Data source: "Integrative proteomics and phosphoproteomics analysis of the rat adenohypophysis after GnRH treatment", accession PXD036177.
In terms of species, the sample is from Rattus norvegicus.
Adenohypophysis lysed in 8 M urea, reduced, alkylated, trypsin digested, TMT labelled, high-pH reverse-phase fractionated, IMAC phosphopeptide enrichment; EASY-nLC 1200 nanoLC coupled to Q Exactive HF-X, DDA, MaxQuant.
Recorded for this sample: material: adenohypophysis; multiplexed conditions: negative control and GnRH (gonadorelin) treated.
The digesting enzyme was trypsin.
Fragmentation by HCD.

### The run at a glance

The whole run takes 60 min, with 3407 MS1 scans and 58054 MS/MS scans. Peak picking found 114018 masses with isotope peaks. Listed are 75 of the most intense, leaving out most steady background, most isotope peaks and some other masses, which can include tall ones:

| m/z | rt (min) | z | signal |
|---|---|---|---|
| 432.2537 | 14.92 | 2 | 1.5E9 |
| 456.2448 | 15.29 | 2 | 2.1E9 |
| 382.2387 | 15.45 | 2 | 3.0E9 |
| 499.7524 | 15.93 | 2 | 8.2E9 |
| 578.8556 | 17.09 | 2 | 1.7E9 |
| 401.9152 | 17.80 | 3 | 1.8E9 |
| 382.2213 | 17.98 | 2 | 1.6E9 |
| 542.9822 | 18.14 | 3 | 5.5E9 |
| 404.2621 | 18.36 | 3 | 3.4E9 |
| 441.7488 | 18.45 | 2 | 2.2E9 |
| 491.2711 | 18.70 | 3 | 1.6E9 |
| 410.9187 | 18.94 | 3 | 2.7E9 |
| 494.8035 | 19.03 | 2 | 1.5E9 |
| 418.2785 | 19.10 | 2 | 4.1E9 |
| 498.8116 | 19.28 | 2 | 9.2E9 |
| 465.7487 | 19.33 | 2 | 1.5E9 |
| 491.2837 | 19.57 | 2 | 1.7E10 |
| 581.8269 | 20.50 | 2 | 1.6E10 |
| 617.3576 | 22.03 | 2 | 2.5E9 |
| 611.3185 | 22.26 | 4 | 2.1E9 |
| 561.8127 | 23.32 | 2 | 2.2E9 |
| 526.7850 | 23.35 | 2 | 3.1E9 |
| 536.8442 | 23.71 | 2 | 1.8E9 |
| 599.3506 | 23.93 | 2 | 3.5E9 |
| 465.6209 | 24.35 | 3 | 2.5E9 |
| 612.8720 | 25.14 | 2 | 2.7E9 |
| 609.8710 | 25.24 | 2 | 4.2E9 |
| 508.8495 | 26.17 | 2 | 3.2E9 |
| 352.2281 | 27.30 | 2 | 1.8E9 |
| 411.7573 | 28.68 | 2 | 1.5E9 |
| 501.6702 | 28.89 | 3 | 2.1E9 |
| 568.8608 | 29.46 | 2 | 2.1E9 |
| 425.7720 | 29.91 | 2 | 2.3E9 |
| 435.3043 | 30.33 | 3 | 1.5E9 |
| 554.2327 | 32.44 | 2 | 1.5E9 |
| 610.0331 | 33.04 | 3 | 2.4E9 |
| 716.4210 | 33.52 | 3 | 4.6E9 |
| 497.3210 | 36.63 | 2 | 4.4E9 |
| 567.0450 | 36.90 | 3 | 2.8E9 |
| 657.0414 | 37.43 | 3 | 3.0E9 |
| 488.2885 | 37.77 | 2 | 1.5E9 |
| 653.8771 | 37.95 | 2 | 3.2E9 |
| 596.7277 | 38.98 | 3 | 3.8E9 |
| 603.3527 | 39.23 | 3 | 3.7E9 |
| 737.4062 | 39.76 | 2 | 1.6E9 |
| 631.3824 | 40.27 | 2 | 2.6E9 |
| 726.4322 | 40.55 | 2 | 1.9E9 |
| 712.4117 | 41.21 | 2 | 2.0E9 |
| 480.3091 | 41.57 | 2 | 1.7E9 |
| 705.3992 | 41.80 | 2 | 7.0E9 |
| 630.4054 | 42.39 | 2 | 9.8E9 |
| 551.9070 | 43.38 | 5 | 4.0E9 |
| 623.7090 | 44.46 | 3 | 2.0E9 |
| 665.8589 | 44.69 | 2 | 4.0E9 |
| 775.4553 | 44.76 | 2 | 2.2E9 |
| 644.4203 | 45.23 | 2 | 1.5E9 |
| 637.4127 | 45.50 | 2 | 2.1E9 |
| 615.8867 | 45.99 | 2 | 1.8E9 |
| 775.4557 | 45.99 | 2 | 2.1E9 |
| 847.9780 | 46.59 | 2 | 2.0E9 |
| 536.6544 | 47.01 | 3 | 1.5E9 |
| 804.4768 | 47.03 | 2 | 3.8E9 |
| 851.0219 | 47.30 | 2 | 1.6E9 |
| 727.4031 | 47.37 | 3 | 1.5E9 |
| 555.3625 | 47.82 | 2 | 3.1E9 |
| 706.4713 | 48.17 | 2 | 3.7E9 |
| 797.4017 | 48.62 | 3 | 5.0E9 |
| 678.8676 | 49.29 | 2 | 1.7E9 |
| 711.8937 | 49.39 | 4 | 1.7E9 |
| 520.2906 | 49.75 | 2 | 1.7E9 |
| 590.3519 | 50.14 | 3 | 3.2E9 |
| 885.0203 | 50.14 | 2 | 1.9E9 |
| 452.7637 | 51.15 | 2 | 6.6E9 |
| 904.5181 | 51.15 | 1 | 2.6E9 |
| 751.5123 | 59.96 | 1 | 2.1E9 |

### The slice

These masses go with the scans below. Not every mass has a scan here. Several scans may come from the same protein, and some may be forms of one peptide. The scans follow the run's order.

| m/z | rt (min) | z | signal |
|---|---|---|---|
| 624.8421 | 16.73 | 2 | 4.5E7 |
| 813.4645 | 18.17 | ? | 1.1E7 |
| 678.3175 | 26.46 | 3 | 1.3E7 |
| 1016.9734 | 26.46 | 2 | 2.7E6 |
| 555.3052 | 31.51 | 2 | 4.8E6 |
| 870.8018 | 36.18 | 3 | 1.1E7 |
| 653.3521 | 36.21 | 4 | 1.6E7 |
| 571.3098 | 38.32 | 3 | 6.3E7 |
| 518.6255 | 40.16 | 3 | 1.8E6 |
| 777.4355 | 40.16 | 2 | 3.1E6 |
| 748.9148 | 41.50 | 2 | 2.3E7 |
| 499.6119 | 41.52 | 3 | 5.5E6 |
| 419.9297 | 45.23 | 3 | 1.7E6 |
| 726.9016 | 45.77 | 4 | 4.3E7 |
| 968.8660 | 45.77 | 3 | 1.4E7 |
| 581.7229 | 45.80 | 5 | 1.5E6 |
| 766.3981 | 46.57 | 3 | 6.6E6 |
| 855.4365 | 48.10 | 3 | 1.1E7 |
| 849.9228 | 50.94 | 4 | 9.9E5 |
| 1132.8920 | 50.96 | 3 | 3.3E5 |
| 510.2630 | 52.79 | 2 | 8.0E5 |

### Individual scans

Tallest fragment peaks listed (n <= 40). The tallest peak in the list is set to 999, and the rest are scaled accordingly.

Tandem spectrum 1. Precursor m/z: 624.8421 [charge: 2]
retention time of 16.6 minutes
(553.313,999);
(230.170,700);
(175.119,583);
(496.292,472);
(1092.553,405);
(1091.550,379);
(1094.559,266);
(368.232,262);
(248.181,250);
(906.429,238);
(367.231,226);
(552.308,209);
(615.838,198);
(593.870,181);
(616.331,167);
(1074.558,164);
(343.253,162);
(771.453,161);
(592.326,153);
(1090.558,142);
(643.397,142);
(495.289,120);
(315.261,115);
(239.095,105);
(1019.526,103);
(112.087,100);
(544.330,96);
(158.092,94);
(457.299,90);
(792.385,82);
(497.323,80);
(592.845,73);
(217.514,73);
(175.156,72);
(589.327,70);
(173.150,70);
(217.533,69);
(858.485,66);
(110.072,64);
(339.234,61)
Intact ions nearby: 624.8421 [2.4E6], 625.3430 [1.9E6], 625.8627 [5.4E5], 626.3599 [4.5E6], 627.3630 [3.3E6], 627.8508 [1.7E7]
Explained peaks: y(1) +R (175.119) | y(7) (792.385) | y(8) +N (906.429) | b(1) +[+229.1629]-L (343.253) | b(2) +N (457.299) | b(3) +S (544.330) | b(4) +V (643.397) | b(5) +Q (771.453) | b(6) +S (858.485) | b(8) +SE (1074.558) | y(1)-NH3 (158.092) | a(1) (315.261) | precursor-H2O²⁺ (615.838) | precursor-NH3²⁺ (616.331) | imm R-NH3 (112.087) | cleaved tag (230.170)
Proposed peptides: {"[+229.1629]-LNSVQSSER": 0.99}
Protein: Fatty acid synthase (Fasn, P12785)

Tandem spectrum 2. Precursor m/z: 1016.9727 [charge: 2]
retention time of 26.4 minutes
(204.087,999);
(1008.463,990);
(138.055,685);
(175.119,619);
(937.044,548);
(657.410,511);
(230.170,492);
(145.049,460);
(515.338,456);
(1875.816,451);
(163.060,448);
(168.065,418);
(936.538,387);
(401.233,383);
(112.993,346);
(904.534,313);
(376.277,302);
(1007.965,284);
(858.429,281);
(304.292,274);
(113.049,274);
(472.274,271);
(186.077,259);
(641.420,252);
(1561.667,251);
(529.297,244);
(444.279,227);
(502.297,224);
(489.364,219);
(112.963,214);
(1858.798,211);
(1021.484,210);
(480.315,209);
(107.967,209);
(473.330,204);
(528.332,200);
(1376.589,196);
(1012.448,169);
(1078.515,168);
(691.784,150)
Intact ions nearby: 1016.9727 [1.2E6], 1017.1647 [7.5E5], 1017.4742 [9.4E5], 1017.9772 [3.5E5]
Explained peaks: y(1) +R (175.119) | y(9) (1012.448) | y(12) +SNY (1376.589) | y(14) +GQ (1561.667) | b(2) +[+229.1629]-GN (401.233) | b(3) +A (472.274) | b(4) +G (529.297) | b(7) +QSN (858.429) | b(8) +Y (1021.484) | b(9) +G (1078.515) | b(16) (1858.798) | a(3) (444.279) | precursor-H2O²⁺ (1007.965) | precursor-NH3²⁺ (1008.463) | cleaved tag (230.170)
Proposed peptides: {"[+229.1629]-GNAGQSNYGFANSTMER": 0.99}
Protein: Fatty acid synthase (Fasn, P12785)

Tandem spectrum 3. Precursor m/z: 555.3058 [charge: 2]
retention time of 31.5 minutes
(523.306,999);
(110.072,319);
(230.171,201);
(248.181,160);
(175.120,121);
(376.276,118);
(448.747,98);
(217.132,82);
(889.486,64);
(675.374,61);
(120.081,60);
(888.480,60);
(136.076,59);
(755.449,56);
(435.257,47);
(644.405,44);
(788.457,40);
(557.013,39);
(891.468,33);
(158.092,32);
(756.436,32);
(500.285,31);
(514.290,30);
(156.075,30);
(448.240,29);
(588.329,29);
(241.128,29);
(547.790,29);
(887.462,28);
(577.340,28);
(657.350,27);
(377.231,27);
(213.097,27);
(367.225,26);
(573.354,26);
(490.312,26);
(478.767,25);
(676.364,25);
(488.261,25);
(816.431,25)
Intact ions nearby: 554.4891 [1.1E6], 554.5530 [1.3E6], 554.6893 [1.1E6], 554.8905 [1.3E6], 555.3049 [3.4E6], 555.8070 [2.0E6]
Explained peaks: y(1) +R (175.120) | b(4) (588.329) | b(5) +S (675.374) | b(6) +L (788.457) | y(1)-NH3 (158.092) | b(5)-H2O (657.350) | precursor-CH4SO²⁺ (523.306) | cleaved tag (230.171)
Proposed peptides: {"[+229.1629]-GMGLSLM[+15.9949]R": 0.90}
Protein: Fatty acid synthase (Fasn, P12785)

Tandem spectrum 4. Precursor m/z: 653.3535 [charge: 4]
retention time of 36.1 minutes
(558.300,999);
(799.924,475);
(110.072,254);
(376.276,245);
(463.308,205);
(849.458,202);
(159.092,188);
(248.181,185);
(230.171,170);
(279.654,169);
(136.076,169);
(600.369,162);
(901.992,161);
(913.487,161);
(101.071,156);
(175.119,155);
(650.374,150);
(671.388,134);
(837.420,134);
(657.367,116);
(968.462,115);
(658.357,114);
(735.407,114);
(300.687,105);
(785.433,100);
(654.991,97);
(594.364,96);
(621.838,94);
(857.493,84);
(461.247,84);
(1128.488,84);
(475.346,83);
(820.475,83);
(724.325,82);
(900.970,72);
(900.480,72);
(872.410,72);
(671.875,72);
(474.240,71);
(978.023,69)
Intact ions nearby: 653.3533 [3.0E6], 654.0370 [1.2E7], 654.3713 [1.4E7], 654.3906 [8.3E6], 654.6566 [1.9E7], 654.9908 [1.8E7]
Explained peaks: y(1) +R (175.119) | y(4) +ASQ (461.247) | y(5) +P (558.300) | y(5)²⁺ (279.654) | y(6) +V (657.367) | y(7) +Q (785.433) | y(8) +Q (913.487) | b(4) (650.374) | b(6) +LG (820.475) | b(10)²⁺ (621.838) | b(12)²⁺ +VQ (735.407) | b(13)²⁺ +E (799.924) | b(14)²⁺ +V (849.458) | y(15)-H2O²⁺ (837.420) | imm Q (101.071) | imm H (110.072) | imm Y (136.076) | cleaved tag (230.171)
Proposed peptides: {"[+229.1629]-GYTVLGVEGHVQEVQQVPASQR": 0.99}
Protein: Fatty acid synthase (Fasn, P12785)

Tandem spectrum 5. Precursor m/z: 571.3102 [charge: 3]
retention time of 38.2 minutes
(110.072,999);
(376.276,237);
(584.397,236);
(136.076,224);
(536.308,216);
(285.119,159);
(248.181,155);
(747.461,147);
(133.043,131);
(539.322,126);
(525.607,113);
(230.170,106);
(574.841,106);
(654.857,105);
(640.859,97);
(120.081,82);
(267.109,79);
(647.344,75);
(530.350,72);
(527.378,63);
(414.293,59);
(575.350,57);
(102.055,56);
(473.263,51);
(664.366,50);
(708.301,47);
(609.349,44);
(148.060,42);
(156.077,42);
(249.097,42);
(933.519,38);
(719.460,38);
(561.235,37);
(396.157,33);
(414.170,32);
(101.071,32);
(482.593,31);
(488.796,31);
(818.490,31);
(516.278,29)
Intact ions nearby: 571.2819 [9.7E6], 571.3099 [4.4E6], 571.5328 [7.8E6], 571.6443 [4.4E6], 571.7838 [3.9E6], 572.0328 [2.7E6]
Explained peaks: y(1) +K[+229.1629] (376.276) | y(2) +C[+57.0215] (536.308) | y(3) +Q (664.366) | b(2) +[+229.1629]-AL (414.293) | b(3) +L (527.378) | b(4) +G (584.397) | b(5) +Y (747.461) | b(6) +A (818.490) | b(7) +D (933.519) | y(3)-NH3 (647.344) | imm Q (101.071) | imm C(cam) (133.043) | imm Y (136.076) | cleaved tag (230.170)
Proposed peptides: {"[+229.1629]-ALLGYADDQC[+57.0215]K[+229.1629]": 0.99}
Protein: Glyoxalase domain-containing protein 4 (Glod4, Q5I0D1)

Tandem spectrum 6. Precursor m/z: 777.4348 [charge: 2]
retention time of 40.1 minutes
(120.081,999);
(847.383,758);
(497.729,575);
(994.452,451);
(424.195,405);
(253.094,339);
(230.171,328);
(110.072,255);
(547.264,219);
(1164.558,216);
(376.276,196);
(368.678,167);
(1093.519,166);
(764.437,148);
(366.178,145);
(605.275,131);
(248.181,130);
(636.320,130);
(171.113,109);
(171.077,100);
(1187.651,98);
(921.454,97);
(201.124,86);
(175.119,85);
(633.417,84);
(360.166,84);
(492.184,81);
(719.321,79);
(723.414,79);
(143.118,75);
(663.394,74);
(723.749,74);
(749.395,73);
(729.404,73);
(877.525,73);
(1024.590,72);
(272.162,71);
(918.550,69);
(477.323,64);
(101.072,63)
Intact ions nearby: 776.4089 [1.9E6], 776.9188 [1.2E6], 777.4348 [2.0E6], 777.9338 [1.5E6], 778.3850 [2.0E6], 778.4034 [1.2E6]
Explained peaks: y(1) +K[+229.1629] (376.276) | y(4) +AVS (633.417) | y(7) +IGD (918.550) | b(4) (636.320) | b(7) +IGD (921.454) | imm F (120.081) | cleaved tag (230.171)
Proposed peptides: {"[+229.1629]-GSFDIGDAVSK[+229.1629]": 0.90}
Protein: a variant or close relative of Complement C4 (C4, P08649)

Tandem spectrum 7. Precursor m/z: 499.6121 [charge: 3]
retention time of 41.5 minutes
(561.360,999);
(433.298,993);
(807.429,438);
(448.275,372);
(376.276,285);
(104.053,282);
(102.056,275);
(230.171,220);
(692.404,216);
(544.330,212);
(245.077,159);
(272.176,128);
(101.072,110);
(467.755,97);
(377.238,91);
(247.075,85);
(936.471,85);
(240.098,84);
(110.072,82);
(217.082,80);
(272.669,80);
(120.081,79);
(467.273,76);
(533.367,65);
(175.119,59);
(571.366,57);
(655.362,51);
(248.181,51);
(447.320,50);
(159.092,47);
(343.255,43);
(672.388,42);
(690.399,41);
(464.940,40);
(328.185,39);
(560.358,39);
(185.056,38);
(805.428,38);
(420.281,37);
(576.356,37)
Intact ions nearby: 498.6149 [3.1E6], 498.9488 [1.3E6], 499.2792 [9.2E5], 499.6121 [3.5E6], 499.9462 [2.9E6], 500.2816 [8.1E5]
Explained peaks: y(1) +K[+229.1629] (376.276) | y(2) +G (433.298) | y(4) +EQ (690.399) | y(5) +D (805.428) | b(1) +[+229.1629]-F (377.238) | b(2) +A (448.275) | b(3) +L (561.360) | b(4) +M (692.404) | b(5) +D (807.429) | b(6) +E (936.471) | y(3)-NH3 (544.330) | y(3)-NH3²⁺ (272.669) | y(4)-H2O (672.388) | a(2) (420.281) | a(3) (533.367) | int DE-CO (217.082) | int DE (245.077) | int MD (247.075) | imm Q (101.072) | imm E (102.056) | imm M (104.053) | imm F (120.081) | cleaved tag (230.171)
Proposed peptides: {"[+229.1629]-FALMDEQGK[+229.1629]": 0.99}
Protein: Complement C4 (C4, P08649)

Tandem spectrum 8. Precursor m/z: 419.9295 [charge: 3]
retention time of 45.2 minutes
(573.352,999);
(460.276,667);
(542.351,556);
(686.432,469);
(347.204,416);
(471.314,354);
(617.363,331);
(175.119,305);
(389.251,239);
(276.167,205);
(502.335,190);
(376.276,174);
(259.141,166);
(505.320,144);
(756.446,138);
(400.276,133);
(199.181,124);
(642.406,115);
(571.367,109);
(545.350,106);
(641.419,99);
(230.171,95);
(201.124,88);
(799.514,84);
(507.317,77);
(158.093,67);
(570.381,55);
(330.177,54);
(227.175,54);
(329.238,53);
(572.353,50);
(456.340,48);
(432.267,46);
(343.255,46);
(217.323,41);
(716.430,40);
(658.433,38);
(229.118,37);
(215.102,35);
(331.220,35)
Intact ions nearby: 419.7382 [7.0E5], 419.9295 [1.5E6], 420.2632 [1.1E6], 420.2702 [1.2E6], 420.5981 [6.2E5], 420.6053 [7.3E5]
Explained peaks: y(1) +R (175.119) | y(2) +T (276.167) | y(3) +I (389.251) | y(4) +L (502.335) | y(5) +D (617.363) | y(6) +V (716.430) | b(1) +[+229.1629]-V (329.238) | b(2) +A (400.276) | b(3) +A (471.314) | b(4) +A (542.351) | b(5) +V (641.419) | b(6) +D (756.446) | y(1)-NH3 (158.093) | y(2)-NH3 (259.141) | int LI-CO (199.181) | int DL-CO (201.124) | int VD (215.102) | int LI (227.175) | int DL (229.118) | cleaved tag (230.171)
Proposed peptides: {"[+229.1629]-VAAAVDLITR": 0.99}
Protein: Fatty acid synthase (Fasn, P12785)

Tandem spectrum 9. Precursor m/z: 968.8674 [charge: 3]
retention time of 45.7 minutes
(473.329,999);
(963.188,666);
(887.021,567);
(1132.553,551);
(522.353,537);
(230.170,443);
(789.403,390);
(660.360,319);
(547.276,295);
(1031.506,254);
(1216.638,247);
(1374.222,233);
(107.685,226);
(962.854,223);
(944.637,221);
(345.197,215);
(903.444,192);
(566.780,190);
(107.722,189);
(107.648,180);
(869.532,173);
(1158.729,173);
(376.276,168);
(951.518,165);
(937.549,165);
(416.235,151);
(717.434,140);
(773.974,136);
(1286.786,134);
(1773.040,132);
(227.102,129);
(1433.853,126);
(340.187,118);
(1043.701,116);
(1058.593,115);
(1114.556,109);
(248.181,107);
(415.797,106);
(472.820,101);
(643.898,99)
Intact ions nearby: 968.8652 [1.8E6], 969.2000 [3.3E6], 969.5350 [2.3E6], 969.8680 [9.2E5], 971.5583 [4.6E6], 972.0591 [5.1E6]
Explained peaks: y(1) +K[+229.1629] (376.276) | y(2) +P (473.329) | y(3)²⁺ +K[+229.1629] (415.797) | y(4) +N (944.637) | y(4)²⁺ (472.820) | y(5) +V (1043.701) | y(5)²⁺ (522.353) | y(6) +D (1158.729) | y(7) +Q (1286.786) | y(7)²⁺ (643.898) | y(8) +F (1433.853) | y(8)²⁺ (717.434) | y(9)²⁺ +L (773.974) | y(11) +PE (1773.040) | y(11)²⁺ (887.021) | y(12)²⁺ +T (937.549) | y(14)²⁺ +NQ (1058.593) | b(1) +[+229.1629]-D (345.197) | b(2) +A (416.235) | b(3) +M (547.276) | b(4) +L (660.360) | b(5) +E (789.403) | b(6) +N (903.444) | b(7) +Q (1031.506) | b(8) +T (1132.553) | b(17)²⁺ (1216.638) | precursor-H2O³⁺ (962.854) | precursor-NH3³⁺ (963.188) | int PE (227.102) | int PEL (340.187) | cleaved tag (230.170)
Proposed peptides: {"[+229.1629]-DAMLENQTPELFQDVNK[+229.1629]PK[+229.1629]": 0.99}
Protein: Fatty acid synthase (Fasn, P12785)

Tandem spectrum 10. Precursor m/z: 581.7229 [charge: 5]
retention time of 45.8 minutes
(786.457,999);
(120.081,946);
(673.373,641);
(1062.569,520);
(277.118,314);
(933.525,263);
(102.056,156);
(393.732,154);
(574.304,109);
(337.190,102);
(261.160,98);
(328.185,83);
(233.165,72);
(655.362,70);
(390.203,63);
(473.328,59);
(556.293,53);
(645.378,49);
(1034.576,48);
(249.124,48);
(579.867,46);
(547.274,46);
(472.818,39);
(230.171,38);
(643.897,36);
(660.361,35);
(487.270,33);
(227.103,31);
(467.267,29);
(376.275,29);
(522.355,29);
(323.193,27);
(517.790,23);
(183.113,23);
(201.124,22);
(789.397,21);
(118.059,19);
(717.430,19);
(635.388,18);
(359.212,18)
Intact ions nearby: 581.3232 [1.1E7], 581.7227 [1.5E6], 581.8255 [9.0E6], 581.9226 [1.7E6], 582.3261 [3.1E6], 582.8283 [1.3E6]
The same neutral mass as scan 9, in a different charge state and at about the same time. Recurring here: that scan's b(4), b(5), y(1), y(2), y(4)²⁺, y(5)²⁺, y(7)²⁺ and y(8)²⁺.
Explained peaks: y(1) +K[+229.1629] (376.275) | y(2) +P (473.328) | y(4)²⁺ +NK[+229.1629] (472.818) | y(5)²⁺ +V (522.355) | y(6)²⁺ +D (579.867) | y(7)²⁺ +Q (643.897) | y(8)²⁺ +F (717.430) | b(3) +[+229.1629]-DAM (547.274) | b(4) +L (660.361) | b(5) +E (789.397) | y(7)-NH3²⁺ (635.388) | int ELF (390.203) | imm E (102.056) | imm F (120.081) | cleaved tag (230.171)
Proposed peptides: {"[+229.1629]-DAMLENQTPELFQDVNK[+229.1629]PK[+229.1629]": 0.99}
Protein: Fatty acid synthase (Fasn, P12785)

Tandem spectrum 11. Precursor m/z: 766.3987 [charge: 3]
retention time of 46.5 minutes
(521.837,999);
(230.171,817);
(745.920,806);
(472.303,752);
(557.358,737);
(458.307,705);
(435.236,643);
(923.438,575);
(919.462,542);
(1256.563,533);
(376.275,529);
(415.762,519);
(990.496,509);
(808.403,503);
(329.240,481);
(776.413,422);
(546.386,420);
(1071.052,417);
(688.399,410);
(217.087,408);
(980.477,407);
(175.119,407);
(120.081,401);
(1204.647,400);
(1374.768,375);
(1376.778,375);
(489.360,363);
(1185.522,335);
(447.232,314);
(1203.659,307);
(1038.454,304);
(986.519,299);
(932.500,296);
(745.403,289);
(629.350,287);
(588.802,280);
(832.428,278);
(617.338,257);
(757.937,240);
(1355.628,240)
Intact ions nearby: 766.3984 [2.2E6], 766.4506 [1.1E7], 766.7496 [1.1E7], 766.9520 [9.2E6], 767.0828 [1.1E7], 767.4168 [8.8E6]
Explained peaks: y(1) +R (175.119) | y(4) +SNA (447.232) | y(6) +AV (617.338) | y(7) +Q (745.403) | y(8) +S (832.428) | y(9) +S (919.462) | y(10) +A (990.496) | y(12) +TL (1204.647) | b(4) (629.350) | b(5) +F (776.413) | b(6) +M[+15.9949] (923.438) | b(7) +G (980.477) | imm F (120.081) | cleaved tag (230.171)
Proposed peptides: {"[+229.1629]-LGNDFM[+15.9949]GLTLASSQAVSNAR": 0.99}
Protein: Glyoxalase domain-containing protein 4 (Glod4, Q5I0D1)
Likely interfering peptide: [+229.1629]-K[+229.1629]ENIVAFDDMIEPYR, 3+, precursor 766.75. Ions: y(3) (435.236) | y(6) (808.403) | y(8) (1038.454) | y(9) (1185.522) | y(10) (1256.563) | y(11) (1355.628)

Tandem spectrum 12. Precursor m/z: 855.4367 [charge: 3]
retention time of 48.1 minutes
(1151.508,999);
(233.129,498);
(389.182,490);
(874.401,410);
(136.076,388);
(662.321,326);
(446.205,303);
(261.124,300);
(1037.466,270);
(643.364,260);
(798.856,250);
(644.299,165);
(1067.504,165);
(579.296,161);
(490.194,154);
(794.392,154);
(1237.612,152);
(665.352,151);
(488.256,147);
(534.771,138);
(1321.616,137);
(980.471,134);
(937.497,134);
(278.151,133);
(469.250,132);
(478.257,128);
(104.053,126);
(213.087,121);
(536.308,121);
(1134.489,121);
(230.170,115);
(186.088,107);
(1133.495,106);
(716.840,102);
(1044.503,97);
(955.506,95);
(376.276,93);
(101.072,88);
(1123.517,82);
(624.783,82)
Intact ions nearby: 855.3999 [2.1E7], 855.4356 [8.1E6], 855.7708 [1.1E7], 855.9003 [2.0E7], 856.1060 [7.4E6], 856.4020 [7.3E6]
Explained peaks: y(1) +K[+229.1629] (376.276) | y(2) +C[+57.0215] (536.308) | y(3) +E (665.352) | y(4) +E (794.392) | y(5) +W (980.471) | y(6) +S (1067.504) | y(8) +GL (1237.612) | b(4) (643.364) | b(8) (955.506) | y(4)-NH3²⁺ (389.182) | b(8)-H2O (937.497) | imm M (104.053) | cleaved tag (230.170)
Proposed peptides: {"[+229.1629]-DANLPAGSMAAVGLSWEEC[+57.0215]K[+229.1629]": 0.90}
Protein: Fatty acid synthase (Fasn, P12785)

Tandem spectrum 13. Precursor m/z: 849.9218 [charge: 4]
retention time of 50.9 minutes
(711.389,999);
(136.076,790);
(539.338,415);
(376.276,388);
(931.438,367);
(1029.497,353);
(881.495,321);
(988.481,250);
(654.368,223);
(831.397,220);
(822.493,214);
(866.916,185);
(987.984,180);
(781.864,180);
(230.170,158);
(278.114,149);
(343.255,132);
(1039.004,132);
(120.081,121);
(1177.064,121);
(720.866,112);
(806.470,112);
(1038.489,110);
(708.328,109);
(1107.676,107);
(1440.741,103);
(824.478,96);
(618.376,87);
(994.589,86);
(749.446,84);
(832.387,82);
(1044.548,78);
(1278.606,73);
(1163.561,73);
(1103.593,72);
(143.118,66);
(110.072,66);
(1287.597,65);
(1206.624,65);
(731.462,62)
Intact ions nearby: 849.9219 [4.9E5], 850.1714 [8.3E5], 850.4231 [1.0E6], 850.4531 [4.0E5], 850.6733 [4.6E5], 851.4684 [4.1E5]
Explained peaks: y(1) +K[+229.1629] (376.276) | y(2) +Y (539.338) | y(3) +D (654.368) | y(4) +G (711.389) | y(5) +I (824.478) | y(6) +G (881.495) | y(7) +Y (1044.548) | b(9) (1163.561) | b(10) +D (1278.606) | b(11)²⁺ +H (708.328) | b(12)²⁺ +F (781.864) | b(13)²⁺ +V (831.397) | b(14)²⁺ +A (866.916) | b(15)²⁺ +E (931.438) | b(16)²⁺ +L (987.984) | b(17)²⁺ +T (1038.489) | b(19)²⁺ +YN (1177.064) | y(5)-H2O (806.470) | b(17)-H2O²⁺ (1029.497) | int YN (278.114) | imm H (110.072) | imm F (120.081) | imm Y (136.076) | cleaved tag (230.170) | b(16)²⁺+i (988.481)
Proposed peptides: {"[+229.1629]-TMVGFGPEDDHFVAELTYNYGIGDYK[+229.1629]": 0.99}
Protein: Glyoxalase domain-containing protein 4 (Glod4, Q5I0D1)

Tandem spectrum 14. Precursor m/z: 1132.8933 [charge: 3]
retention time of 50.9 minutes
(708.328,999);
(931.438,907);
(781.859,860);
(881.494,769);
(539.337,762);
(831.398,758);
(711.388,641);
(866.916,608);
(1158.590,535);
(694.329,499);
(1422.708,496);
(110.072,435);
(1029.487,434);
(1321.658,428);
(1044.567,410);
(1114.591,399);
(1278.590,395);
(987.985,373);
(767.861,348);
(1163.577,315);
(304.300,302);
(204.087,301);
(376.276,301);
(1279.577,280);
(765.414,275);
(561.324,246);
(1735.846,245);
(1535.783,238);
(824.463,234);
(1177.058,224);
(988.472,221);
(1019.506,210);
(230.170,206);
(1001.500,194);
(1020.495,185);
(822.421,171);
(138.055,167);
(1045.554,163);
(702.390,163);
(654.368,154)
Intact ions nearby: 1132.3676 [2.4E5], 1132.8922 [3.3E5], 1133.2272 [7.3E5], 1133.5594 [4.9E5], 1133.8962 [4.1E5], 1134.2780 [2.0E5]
The same neutral mass as scan 13, in a different charge state and at about the same time. Recurring here: that scan's b(19)²⁺, y(1), y(2), y(3), y(4), y(5), y(6) and y(7).
Explained peaks: y(1) +K[+229.1629] (376.276) | y(2) +Y (539.337) | y(3) +D (654.368) | y(4) +G (711.388) | y(5) +I (824.463) | y(6) +G (881.494) | y(7) +Y (1044.567) | y(8) +N (1158.590) | y(9) +Y (1321.658) | y(10) +T (1422.708) | y(11) +L (1535.783) | y(13) +AE (1735.846) | b(3) +[+229.1629]-TMV (561.324) | b(5) +GF (765.414) | b(9) (1163.577) | b(10) +D (1278.590) | b(11)²⁺ +H (708.328) | b(12)²⁺ +F (781.859) | b(13)²⁺ +V (831.398) | b(14)²⁺ +A (866.916) | b(15)²⁺ +E (931.438) | b(16)²⁺ +L (987.985) | b(19)²⁺ +TYN (1177.058) | b(17)-H2O²⁺ (1029.487) | imm H (110.072) | cleaved tag (230.170)
Proposed peptides: {"[+229.1629]-TMVGFGPEDDHFVAELTYNYGIGDYK[+229.1629]": 0.99}
Protein: Glyoxalase domain-containing protein 4 (Glod4, Q5I0D1)

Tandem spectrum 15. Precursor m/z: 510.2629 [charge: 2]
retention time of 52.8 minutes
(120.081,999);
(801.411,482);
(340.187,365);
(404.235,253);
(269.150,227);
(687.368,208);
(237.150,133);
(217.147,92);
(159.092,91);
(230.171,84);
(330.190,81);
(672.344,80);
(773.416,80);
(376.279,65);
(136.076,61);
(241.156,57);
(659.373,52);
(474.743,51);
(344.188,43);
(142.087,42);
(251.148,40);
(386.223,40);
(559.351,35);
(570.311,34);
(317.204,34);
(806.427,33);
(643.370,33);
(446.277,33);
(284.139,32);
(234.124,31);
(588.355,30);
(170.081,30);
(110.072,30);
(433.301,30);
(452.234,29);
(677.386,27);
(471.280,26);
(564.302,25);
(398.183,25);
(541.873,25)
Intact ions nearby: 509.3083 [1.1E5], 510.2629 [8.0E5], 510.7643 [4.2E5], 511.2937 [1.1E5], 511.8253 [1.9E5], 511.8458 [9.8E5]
Explained peaks: -
Proposed peptides: unidentified

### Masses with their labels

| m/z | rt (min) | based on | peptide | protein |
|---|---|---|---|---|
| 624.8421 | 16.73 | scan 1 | [+229.1629]-LNSVQSSER | Fasn |
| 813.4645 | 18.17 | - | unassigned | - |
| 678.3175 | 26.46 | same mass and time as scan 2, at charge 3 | [+229.1629]-GNAGQSNYGFANSTMER | Fasn |
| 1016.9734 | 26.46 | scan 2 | [+229.1629]-GNAGQSNYGFANSTMER | Fasn |
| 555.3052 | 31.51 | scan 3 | [+229.1629]-GMGLSLM[+15.9949]R | Fasn |
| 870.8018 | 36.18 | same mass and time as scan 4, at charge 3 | [+229.1629]-GYTVLGVEGHVQEVQQVPASQR | Fasn |
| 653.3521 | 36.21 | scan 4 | [+229.1629]-GYTVLGVEGHVQEVQQVPASQR | Fasn |
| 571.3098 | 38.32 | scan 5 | [+229.1629]-ALLGYADDQC[+57.0215]K[+229.1629] | Glod4 |
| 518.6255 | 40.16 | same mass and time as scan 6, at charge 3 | [+229.1629]-GSFDIGDAVSK[+229.1629] | a variant or close relative of C4 |
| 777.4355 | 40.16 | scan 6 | [+229.1629]-GSFDIGDAVSK[+229.1629] | a variant or close relative of C4 |
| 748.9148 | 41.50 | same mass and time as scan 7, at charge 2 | [+229.1629]-FALMDEQGK[+229.1629] | C4 |
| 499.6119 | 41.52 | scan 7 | [+229.1629]-FALMDEQGK[+229.1629] | C4 |
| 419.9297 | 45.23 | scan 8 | [+229.1629]-VAAAVDLITR | Fasn |
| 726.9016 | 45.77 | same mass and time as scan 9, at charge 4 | [+229.1629]-DAMLENQTPELFQDVNK[+229.1629]PK[+229.1629] | Fasn |
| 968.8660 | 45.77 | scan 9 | [+229.1629]-DAMLENQTPELFQDVNK[+229.1629]PK[+229.1629] | Fasn |
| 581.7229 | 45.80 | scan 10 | [+229.1629]-DAMLENQTPELFQDVNK[+229.1629]PK[+229.1629] | Fasn |
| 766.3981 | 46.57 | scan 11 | [+229.1629]-LGNDFM[+15.9949]GLTLASSQAVSNAR | Glod4 |
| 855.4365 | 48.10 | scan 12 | [+229.1629]-DANLPAGSMAAVGLSWEEC[+57.0215]K[+229.1629] | Fasn |
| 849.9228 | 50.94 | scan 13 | [+229.1629]-TMVGFGPEDDHFVAELTYNYGIGDYK[+229.1629] | Glod4 |
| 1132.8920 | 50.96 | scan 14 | [+229.1629]-TMVGFGPEDDHFVAELTYNYGIGDYK[+229.1629] | Glod4 |
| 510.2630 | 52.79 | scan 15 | unassigned | - |

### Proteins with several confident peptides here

- Scans 1, 2, 3, 4, 8, 9, 10 and 12: 7 peptides of Fatty acid synthase (Fasn, P12785). These scans cover residues 469-490, 505-512, 612-631, 1971-1989, 2021-2037, 2228-2236 and 2391-2400 of its 2505 residues.
- Scans 5, 11, 13 and 14: 3 peptides of Glyoxalase domain-containing protein 4 (Glod4, Q5I0D1). These scans cover residues 56-101 and 173-183 of its 298 residues.
- Scans 6 and 7: 2 peptides of Complement C4 (C4, P08649) or of its close relatives.